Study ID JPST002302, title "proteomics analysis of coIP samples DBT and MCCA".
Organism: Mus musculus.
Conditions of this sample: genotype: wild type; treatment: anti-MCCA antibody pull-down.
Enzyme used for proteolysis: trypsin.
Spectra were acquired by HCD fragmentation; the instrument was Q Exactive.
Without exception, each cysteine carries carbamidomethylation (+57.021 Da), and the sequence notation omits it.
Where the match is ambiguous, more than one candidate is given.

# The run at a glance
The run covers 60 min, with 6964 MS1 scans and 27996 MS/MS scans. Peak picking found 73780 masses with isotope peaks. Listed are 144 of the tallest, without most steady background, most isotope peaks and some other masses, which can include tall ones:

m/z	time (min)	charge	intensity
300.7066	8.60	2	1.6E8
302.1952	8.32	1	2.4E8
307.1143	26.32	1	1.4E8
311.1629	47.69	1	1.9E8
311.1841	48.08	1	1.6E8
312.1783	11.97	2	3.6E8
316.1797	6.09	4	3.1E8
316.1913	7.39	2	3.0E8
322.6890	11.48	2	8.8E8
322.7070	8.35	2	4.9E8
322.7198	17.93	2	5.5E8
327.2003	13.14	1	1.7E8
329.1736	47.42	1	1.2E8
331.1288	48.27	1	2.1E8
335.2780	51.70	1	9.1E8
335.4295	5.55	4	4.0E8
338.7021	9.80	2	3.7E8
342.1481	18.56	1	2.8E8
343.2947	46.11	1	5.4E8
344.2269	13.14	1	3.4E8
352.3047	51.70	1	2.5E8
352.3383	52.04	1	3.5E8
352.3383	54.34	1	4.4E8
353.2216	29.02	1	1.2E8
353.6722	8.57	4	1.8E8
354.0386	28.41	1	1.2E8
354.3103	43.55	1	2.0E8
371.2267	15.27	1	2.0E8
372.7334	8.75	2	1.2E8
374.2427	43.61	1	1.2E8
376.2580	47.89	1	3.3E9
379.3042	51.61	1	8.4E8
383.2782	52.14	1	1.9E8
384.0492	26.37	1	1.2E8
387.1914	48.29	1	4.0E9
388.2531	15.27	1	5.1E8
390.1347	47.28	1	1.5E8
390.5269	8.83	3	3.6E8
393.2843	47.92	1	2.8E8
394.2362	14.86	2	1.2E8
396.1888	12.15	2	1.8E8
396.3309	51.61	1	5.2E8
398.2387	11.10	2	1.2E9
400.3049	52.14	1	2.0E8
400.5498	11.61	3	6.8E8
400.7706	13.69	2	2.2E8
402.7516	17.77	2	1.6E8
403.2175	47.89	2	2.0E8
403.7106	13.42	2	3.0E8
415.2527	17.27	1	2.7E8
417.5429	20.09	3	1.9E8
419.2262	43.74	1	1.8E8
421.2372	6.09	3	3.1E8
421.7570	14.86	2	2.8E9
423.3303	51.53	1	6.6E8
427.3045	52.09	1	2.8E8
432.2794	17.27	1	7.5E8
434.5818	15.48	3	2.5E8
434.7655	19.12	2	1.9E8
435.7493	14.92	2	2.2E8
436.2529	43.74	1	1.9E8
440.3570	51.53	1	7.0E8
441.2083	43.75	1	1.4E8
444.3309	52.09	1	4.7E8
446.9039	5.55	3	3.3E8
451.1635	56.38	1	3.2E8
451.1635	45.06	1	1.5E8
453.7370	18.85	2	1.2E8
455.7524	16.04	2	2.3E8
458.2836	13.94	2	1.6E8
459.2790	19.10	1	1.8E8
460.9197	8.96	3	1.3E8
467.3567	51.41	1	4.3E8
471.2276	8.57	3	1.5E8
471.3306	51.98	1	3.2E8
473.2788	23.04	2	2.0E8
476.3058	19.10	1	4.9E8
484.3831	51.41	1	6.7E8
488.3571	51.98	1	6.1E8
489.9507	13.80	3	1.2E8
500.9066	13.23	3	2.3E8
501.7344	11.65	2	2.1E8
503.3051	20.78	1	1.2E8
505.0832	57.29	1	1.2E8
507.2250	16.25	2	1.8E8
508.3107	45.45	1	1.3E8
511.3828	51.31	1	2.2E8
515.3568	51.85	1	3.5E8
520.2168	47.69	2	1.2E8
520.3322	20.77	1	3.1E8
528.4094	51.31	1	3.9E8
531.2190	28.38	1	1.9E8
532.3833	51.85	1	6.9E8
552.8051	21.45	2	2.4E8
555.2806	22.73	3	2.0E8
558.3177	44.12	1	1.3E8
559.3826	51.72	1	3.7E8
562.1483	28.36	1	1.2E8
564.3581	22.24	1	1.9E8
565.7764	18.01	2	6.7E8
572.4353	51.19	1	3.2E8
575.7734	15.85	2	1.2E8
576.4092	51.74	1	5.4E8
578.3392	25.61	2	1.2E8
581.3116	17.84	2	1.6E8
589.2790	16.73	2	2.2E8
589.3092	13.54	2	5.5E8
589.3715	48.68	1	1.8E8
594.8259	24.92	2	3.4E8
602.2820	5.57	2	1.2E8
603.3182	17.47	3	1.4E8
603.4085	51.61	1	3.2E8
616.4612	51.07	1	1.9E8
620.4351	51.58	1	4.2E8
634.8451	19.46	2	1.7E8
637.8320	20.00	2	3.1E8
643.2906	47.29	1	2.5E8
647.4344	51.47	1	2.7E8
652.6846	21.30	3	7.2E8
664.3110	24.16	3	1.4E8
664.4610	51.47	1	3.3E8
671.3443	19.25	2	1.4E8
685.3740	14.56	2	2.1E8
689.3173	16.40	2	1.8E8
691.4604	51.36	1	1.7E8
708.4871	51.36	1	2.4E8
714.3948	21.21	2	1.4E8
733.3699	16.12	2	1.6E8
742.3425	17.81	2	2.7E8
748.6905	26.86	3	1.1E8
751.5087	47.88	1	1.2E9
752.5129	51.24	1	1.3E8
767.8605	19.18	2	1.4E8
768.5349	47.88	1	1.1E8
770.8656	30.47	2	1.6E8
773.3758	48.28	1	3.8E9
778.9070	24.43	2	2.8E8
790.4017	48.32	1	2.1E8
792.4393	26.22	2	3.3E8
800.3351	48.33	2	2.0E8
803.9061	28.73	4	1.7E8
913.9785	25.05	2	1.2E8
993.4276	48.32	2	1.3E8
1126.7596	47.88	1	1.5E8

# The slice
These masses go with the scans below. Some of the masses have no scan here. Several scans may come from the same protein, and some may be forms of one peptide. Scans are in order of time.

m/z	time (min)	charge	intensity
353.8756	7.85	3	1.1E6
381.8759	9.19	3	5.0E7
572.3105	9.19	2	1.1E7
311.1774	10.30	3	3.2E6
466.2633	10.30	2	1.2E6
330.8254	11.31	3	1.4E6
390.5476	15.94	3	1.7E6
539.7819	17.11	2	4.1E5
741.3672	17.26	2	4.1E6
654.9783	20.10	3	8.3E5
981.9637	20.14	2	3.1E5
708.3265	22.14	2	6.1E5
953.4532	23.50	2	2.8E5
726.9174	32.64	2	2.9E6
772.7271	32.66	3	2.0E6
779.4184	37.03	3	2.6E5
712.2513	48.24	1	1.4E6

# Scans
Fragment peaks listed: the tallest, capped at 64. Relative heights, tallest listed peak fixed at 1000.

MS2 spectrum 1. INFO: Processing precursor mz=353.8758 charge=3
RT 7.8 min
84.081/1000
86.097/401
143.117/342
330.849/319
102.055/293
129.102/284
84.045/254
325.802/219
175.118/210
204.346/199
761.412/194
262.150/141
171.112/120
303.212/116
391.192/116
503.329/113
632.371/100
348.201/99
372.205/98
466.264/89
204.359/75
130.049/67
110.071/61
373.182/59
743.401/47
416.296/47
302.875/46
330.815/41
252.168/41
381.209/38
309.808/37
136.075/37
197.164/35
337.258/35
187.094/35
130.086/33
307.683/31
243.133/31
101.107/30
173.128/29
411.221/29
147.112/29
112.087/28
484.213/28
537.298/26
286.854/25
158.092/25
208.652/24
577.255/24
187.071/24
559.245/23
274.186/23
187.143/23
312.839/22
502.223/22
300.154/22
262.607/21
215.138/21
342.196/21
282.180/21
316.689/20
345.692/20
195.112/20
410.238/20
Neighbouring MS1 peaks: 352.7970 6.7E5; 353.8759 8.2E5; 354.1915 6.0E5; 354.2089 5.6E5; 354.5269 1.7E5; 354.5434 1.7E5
What it could be:
1) KGIEESLKR, 99%
From: Hydroxyacyl-coenzyme A dehydrogenase, mitochondrial (Hadh, Q61425)
Assigned peaks: 175.118 [y1], 303.212 [y2], 416.296 [y3], 208.652 [y3^2], 503.329 [y4], 252.168 [y4^2], 632.371 [y5], 316.689 [y5^2], 761.412 [y6], 381.209 [y6^2], 466.264 [y8^2], 158.092 [y1-NH3], 307.683 [y5-H2O^2], 743.401 [y6-H2O], 372.205 [y6-H2O^2], 282.180 [b3-NH3], 410.238 [b4-H2O], 411.221 [b4-NH3], 101.107 [a1], 348.201 [precursor-NH3^3], 300.154 [int. GIE], 84.045 [imm E-H2O], 84.081 [imm K-NH3], 86.097 [imm L/I], 102.055 [imm E], 112.087 [imm R-NH3]

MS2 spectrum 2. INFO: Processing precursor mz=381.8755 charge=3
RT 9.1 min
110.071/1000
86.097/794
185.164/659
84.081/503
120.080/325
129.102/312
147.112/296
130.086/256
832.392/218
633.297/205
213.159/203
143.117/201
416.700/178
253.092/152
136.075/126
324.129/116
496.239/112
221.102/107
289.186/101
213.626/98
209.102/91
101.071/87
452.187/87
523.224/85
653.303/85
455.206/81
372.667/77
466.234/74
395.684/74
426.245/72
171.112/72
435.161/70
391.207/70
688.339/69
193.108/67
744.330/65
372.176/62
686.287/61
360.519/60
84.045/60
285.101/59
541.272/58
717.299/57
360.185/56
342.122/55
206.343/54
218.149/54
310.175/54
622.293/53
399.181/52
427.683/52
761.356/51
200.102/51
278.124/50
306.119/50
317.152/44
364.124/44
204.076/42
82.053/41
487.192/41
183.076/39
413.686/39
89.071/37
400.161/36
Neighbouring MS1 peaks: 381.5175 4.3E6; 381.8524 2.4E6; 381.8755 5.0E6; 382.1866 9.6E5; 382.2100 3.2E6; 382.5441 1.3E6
What it could be:
1) VLVAQHDAYK, 99%
From: Electron transfer flavoprotein subunit alpha, mitochondrial (Etfa, Q99LC5)
Assigned peaks: 147.112 [y1], 310.175 [y2], 496.239 [y4], 633.297 [y5], 317.152 [y5^2], 761.356 [y6], 832.392 [y7], 416.700 [y7^2], 466.234 [y8^2], 213.159 [b2], 129.102 [y1-H2O], 130.086 [y1-NH3], 744.330 [y6-NH3], 372.176 [y6-H2O^2], 372.667 [y6-NH3^2], 185.164 [a2], 143.117 [int. VA-CO], 171.112 [int. VA], 200.102 [int. AQ], 253.092 [int. HD], 324.129 [int. HDA], 452.187 [int. AQHD], 487.192 [int. HDAY], 84.045 [imm Q-NH3], 84.081 [imm K-NH3], 86.097 [imm L/I], 101.071 [imm Q], 110.071 [imm H], 136.075 [imm Y]
Another precursor seems to contribute: HM[Oxidation]GLFDHAAK (3+, m/z 381.52): 218.149 [y2], 285.101 [b2], 289.186 [y3], 342.122 [b3], 426.245 [y4], 455.206 [b4], 541.272 [y5], 688.339 [y6], 717.299 [b6]

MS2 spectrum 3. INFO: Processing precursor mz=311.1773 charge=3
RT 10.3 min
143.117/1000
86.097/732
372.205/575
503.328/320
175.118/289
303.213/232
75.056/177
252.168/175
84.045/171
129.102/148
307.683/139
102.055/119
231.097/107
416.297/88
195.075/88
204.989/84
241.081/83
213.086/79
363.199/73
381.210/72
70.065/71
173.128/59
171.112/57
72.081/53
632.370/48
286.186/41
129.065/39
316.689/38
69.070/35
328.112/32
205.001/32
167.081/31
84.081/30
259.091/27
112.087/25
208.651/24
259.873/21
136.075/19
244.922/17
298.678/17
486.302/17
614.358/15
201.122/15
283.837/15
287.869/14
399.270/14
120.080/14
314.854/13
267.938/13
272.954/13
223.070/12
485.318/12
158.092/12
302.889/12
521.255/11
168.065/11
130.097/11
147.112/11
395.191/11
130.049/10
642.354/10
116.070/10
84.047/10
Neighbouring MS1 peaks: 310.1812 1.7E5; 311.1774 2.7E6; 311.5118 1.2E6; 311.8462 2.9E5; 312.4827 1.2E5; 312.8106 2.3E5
Compared with scan 1, the neutral mass is about 128.10 Da lighter. Recurring here: that scan's y2, y3, y3^2, y4, y4^2, y5, y5^2 and y6^2.
What it could be:
1) GIEESLKR, 99%
From: Hydroxyacyl-coenzyme A dehydrogenase, mitochondrial (Hadh, Q61425)
Assigned peaks: 175.118 [y1], 303.213 [y2], 416.297 [y3], 208.651 [y3^2], 503.328 [y4], 252.168 [y4^2], 632.370 [y5], 316.689 [y5^2], 381.210 [y6^2], 171.112 [b2], 158.092 [y1-NH3], 286.186 [y2-NH3], 399.270 [y3-NH3], 485.318 [y4-H2O], 486.302 [y4-NH3], 614.358 [y5-H2O], 307.683 [y5-H2O^2], 372.205 [y6-H2O^2], 143.117 [a2], 173.128 [int. SL-CO], 201.122 [int. SL], 231.097 [int. EE-CO], 241.081 [int. EE-H2O], 259.091 [int. EE], 84.045 [imm E-H2O], 84.081 [imm K-NH3], 86.097 [imm L/I], 102.055 [imm E], 112.087 [imm R-NH3]

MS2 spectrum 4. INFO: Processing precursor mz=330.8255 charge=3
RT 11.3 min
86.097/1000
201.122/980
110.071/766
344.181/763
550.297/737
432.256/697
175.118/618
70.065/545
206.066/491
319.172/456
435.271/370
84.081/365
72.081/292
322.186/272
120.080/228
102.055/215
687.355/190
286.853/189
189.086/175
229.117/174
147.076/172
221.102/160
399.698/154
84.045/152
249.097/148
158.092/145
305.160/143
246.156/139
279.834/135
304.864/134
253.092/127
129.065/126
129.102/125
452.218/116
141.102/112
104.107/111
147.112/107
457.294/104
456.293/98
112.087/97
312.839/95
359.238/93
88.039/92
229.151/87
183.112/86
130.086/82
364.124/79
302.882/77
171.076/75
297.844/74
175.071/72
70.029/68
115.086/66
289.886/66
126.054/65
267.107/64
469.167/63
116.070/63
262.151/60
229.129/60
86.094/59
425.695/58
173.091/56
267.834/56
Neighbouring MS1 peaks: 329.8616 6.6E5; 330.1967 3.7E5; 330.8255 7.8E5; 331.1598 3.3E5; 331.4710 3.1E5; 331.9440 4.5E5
What it could be:
1) STDCAPLAR, 99%
From: Scm-like with four MBT domains protein 1 (Sfmbt1, Q9JMD1)
Assigned peaks: 175.118 [y1], 246.156 [y2], 359.238 [y3], 456.293 [y4], 687.355 [y6], 344.181 [y6^2], 452.218 [y8^2], 189.086 [b2], 158.092 [y1-NH3], 229.129 [y2-NH3], 171.076 [b2-H2O], 70.065 [imm P], 86.097 [imm L/I], 88.039 [imm D], 112.087 [imm R-NH3]

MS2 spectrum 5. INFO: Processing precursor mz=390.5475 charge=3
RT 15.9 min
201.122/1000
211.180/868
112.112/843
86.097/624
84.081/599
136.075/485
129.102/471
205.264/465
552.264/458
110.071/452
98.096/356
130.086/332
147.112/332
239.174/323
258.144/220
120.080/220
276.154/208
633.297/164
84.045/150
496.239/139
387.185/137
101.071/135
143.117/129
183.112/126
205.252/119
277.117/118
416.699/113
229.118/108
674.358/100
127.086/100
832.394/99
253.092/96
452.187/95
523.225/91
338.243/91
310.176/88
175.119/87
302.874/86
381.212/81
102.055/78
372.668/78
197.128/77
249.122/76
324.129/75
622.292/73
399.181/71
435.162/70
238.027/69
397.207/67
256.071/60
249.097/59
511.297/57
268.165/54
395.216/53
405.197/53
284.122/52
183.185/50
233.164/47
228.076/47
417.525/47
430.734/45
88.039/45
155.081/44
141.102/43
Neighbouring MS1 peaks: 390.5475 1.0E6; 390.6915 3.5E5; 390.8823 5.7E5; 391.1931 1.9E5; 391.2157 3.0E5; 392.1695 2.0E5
Relative to scan 2, this peptide measures about 26.02 Da heavier. Recurring here: that scan's y1, y2, y4, y5, y7 and y7^2. Moved by the same mass: that scan's b2 to 239.174.
What it could be:
1) [Delta:H(2)C(2)]-VLVAQHDAYK, 80%
From: Electron transfer flavoprotein subunit alpha, mitochondrial (Etfa, Q99LC5), if the peptide is right
Assigned peaks: 147.112 [y1], 310.176 [y2], 381.212 [y3], 496.239 [y4], 633.297 [y5], 832.394 [y7], 416.699 [y7^2], 239.174 [b2], 338.243 [b3], 395.216 [b7^2], 430.734 [b8^2], 129.102 [y1-H2O], 130.086 [y1-NH3], 372.668 [y6-NH3^2], 98.096 [a1], 211.180 [a2], 324.129 [int. HDA], 452.187 [int. AQHD], 84.045 [imm Q-NH3], 84.081 [imm K-NH3], 86.097 [imm L/I], 88.039 [imm D], 101.071 [imm Q], 110.071 [imm H], 136.075 [imm Y]

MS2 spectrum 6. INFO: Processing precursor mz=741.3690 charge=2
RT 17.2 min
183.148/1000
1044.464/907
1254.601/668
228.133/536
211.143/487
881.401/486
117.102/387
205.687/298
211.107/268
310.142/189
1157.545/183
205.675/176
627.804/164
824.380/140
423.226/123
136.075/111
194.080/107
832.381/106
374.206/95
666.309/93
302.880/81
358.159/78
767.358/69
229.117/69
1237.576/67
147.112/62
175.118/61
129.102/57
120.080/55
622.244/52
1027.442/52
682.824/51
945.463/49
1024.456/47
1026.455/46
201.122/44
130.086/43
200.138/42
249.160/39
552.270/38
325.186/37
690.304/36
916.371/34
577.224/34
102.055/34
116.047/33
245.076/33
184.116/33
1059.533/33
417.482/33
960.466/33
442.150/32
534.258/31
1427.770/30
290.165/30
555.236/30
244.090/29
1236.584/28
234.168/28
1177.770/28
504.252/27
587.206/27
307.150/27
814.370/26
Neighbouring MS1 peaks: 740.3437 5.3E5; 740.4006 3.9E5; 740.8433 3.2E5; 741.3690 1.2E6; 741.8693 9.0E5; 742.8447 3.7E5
What it could be:
1) VQPIYGGTNEIM[Dioxidation]K, 90%
From: Long-chain specific acyl-CoA dehydrogenase, mitochondrial (Acadl, P51174)
Assigned peaks: 147.112 [y1], 310.142 [y2], 423.226 [y3], 552.270 [y4], 666.309 [y5], 767.358 [y6], 824.380 [y7], 881.401 [y8], 1044.464 [y9], 1157.545 [y10], 1254.601 [y11], 627.804 [y11^2], 228.133 [b2], 325.186 [b3], 129.102 [y1-H2O], 130.086 [y1-NH3], 534.258 [y4-H2O], 1026.455 [y9-H2O], 1027.442 [y9-NH3], 1236.584 [y11-H2O], 1237.576 [y11-NH3], 682.824 [y12-H2O^2], 211.107 [b2-NH3], 200.138 [a2], 183.148 [int. PI-CO], 211.143 [int. PI], 244.090 [int. NE], 374.206 [int. PIY], 102.055 [imm E], 136.075 [imm Y]

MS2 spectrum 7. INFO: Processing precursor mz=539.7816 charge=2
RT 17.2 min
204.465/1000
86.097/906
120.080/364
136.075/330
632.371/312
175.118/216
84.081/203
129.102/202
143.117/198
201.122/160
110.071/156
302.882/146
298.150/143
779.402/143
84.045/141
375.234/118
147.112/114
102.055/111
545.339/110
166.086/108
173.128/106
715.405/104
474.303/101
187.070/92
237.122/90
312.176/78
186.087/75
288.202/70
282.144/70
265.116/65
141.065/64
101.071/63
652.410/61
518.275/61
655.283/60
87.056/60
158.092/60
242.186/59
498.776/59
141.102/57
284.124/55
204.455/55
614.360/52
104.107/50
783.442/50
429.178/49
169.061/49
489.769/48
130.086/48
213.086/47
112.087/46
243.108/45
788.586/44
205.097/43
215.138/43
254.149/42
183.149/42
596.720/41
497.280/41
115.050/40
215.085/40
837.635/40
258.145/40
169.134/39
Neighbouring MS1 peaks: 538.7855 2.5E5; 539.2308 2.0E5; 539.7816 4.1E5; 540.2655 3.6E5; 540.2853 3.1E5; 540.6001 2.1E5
What it could be:
1) EGIM[Oxidation]SAVSLR, 99%
From: Inositol polyphosphate 5-phosphatase K (Inpp5k, Q8C5L6)
Assigned peaks: 175.118 [y1], 288.202 [y2], 375.234 [y3], 474.303 [y4], 545.339 [y5], 632.371 [y6], 779.402 [y7], 187.070 [b2], 158.092 [y1-NH3], 614.360 [y6-H2O], 715.405 [y7-CH4SO], 169.061 [b2-H2O], 282.144 [b3-H2O], 429.178 [b4-H2O], 102.055 [a1], 258.145 [int. SAV], 84.045 [imm E-H2O], 86.097 [imm L/I], 112.087 [imm R-NH3]

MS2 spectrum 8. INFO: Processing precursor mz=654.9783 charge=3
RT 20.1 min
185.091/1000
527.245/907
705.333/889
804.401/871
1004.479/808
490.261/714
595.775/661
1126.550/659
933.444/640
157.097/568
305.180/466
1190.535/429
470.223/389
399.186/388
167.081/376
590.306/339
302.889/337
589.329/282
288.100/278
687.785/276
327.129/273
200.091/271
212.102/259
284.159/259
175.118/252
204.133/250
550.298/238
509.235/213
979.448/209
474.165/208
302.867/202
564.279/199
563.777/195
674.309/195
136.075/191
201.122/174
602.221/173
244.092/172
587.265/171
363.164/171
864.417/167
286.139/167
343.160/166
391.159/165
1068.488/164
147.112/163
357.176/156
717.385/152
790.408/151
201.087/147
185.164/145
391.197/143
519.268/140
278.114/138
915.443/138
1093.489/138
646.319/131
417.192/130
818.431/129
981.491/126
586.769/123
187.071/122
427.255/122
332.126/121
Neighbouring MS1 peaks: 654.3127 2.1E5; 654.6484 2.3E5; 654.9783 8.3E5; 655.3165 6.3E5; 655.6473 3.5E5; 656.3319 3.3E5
What it could be:
1) [Acetyl]-AAVDAGFVPNDM[Oxidation]QVGQTGK, 90%
From: Electron transfer flavoprotein subunit alpha, mitochondrial (Etfa, Q99LC5)
Assigned peaks: 147.112 [y1], 204.133 [y2], 305.180 [y3], 490.261 [y5], 589.329 [y6], 717.385 [y7], 864.417 [y8], 979.448 [y9], 1093.489 [y10], 1190.535 [y11], 595.775 [y11^2], 185.091 [b2], 284.159 [b3], 399.186 [b4], 470.223 [b5], 527.245 [b6], 674.309 [b7], 915.443 [y9-CH4SO], 1126.550 [y11-CH4SO], 563.777 [y11-CH4SO^2], 586.769 [y11-H2O^2], 587.265 [y11-NH3^2], 167.081 [b2-H2O], 509.235 [b6-H2O], 157.097 [a2], 646.319 [a7], 187.071 [int. DA], 212.102 [int. PN], 244.092 [int. DAG], 286.139 [int. AVD], 327.129 [int. PND], 343.160 [int. VDAG], 357.176 [int. AVDA], 391.159 [int. DAGF], 474.165 [int. PNDM[Oxidation]], 602.221 [int. PNDM[Oxidation]Q], 564.279 [y11-CH4SO^2 M+1]

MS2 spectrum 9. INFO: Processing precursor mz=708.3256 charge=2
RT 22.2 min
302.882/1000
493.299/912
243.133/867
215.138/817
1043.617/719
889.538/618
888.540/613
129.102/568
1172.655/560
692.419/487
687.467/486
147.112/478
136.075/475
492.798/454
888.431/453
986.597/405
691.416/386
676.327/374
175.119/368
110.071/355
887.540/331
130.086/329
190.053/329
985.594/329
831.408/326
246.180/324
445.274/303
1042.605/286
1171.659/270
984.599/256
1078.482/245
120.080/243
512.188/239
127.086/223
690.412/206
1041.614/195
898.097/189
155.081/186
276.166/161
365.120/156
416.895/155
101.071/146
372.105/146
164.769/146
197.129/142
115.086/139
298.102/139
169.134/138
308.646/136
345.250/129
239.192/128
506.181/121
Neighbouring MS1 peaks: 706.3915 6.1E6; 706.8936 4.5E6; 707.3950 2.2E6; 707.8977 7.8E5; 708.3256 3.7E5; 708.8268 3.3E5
What it could be: no peptide assigned

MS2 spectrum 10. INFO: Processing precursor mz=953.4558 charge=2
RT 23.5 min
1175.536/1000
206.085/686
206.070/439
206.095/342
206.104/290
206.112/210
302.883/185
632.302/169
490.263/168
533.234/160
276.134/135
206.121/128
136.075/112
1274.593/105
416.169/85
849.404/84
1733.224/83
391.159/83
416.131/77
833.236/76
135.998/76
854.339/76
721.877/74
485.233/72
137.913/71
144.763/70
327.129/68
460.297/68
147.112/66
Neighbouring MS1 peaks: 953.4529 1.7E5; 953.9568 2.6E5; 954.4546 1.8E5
What it could be:
1) AAVDAGFVPNDMQ[Deamidated]VGQTGK, 70%
2) AAVDAGFVPN[Deamidated]DMQVGQTGK, 15%
From: Electron transfer flavoprotein subunit alpha, mitochondrial (Etfa, Q99LC5)
Assigned peaks for the leading candidate: 147.112 [y1], 490.263 [y5], 849.404 [y8], 1175.536 [y11], 1274.593 [y12], 485.233 [b6], 632.302 [b7], 276.134 [int. AGF], 327.129 [int. PND], 391.159 [int. DAGF]

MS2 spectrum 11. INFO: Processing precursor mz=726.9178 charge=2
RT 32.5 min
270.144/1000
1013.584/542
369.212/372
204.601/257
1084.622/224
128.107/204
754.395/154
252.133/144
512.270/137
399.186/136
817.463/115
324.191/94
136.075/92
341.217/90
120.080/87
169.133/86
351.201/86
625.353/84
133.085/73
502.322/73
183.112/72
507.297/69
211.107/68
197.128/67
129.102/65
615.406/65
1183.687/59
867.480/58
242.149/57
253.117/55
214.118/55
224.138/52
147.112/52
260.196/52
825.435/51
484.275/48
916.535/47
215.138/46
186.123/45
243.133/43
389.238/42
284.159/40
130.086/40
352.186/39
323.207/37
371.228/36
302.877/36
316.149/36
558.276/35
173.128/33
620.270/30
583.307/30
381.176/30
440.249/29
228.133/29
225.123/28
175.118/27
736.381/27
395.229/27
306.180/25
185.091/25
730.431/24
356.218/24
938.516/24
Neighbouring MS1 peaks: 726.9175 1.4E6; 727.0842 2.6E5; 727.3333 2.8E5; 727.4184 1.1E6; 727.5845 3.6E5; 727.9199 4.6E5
What it could be:
1) [Acetyl]-LNVAPVSDIIEIK, 60%
From: Electron transfer flavoprotein subunit alpha, mitochondrial (Etfa, Q99LC5), if the peptide is right
Assigned peaks: 147.112 [y1], 260.196 [y2], 389.238 [y3], 502.322 [y4], 615.406 [y5], 730.431 [y6], 817.463 [y7], 916.535 [y8], 1013.584 [y9], 507.297 [y9^2], 1084.622 [y10], 1183.687 [y11], 270.144 [b2], 369.212 [b3], 440.249 [b4], 129.102 [y1-H2O], 130.086 [y1-NH3], 371.228 [y3-H2O], 252.133 [b2-H2O], 253.117 [b2-NH3], 351.201 [b3-H2O], 352.186 [b3-NH3], 128.107 [a1], 242.149 [a2], 341.217 [a3], 169.133 [int. PV-CO], 186.123 [int. NV-CO], 197.128 [int. PV], 214.118 [int. NV], 215.138 [int. IE-CO], 225.123 [int. IE-H2O], 243.133 [int. IE], 284.159 [int. PVS], 316.149 [int. SDI], 356.218 [int. IIE], 399.186 [int. PVSD], 512.270 [int. PVSDI], 625.353 [int. PVSDII]

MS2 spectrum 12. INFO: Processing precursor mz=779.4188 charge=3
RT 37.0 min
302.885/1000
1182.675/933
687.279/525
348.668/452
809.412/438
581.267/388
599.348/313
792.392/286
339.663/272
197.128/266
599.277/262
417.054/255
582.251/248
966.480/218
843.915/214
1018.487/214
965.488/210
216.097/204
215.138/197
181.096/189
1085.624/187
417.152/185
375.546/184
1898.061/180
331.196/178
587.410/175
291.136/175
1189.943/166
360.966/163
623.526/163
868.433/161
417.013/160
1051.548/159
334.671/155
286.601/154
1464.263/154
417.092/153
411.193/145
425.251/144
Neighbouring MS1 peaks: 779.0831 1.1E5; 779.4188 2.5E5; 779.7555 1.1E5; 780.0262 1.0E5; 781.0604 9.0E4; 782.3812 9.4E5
What it could be:
1) QPSQASPLASSVPTSYFLLTLK via the M+1 peak, 60%
From: Inositol polyphosphate 5-phosphatase K (Inpp5k, Q8C5L6), if the peptide is right
Assigned peaks: 587.410 [y5], 1085.624 [y9], 1182.675 [y10], 599.277 [b6], 809.412 [b8], 581.267 [b6-H2O], 582.251 [b6-NH3], 792.392 [b8-NH3]

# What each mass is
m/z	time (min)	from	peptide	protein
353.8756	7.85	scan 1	KGIEESLKR	Hadh
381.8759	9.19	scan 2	VLVAQHDAYK	Etfa
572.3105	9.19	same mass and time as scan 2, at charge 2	VLVAQHDAYK	Etfa
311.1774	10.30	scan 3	GIEESLKR	Hadh
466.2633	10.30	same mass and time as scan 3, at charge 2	GIEESLKR	Hadh
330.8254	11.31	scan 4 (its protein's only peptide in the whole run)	STDCAPLAR	Sfmbt1 (rests on one peptide)
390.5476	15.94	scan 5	[Delta:H(2)C(2)]-VLVAQHDAYK (uncertain)	Etfa, if the peptide is right
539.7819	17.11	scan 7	EGIM[Oxidation]SAVSLR	Inpp5k
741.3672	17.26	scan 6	VQPIYGGTNEIM[Dioxidation]K	Acadl
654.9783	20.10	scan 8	[Acetyl]-AAVDAGFVPNDM[Oxidation]QVGQTGK	Etfa
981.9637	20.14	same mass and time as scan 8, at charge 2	[Acetyl]-AAVDAGFVPNDM[Oxidation]QVGQTGK	Etfa
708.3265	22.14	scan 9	not assigned	-
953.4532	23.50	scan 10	AAVDAGFVPNDMQ[Deamidated]VGQTGK (site uncertain)	Etfa
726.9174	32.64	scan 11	[Acetyl]-LNVAPVSDIIEIK (uncertain)	Etfa, if the peptide is right
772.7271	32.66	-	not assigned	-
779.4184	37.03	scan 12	QPSQASPLASSVPTSYFLLTLK via the M+1 peak (uncertain)	Inpp5k, if the peptide is right
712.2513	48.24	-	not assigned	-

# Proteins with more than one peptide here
- Scans 1 and 3: 2 peptides of Hydroxyacyl-coenzyme A dehydrogenase, mitochondrial (Hadh, Q61425). These scans cover residues 68-76 of its 314 residues.
- Scans 2, 8 and 10: 2 peptides of Electron transfer flavoprotein subunit alpha, mitochondrial (Etfa, Q99LC5). These scans cover residues 76-85 and 250-268 of its 333 residues. Scans 5 and 11 may belong here too.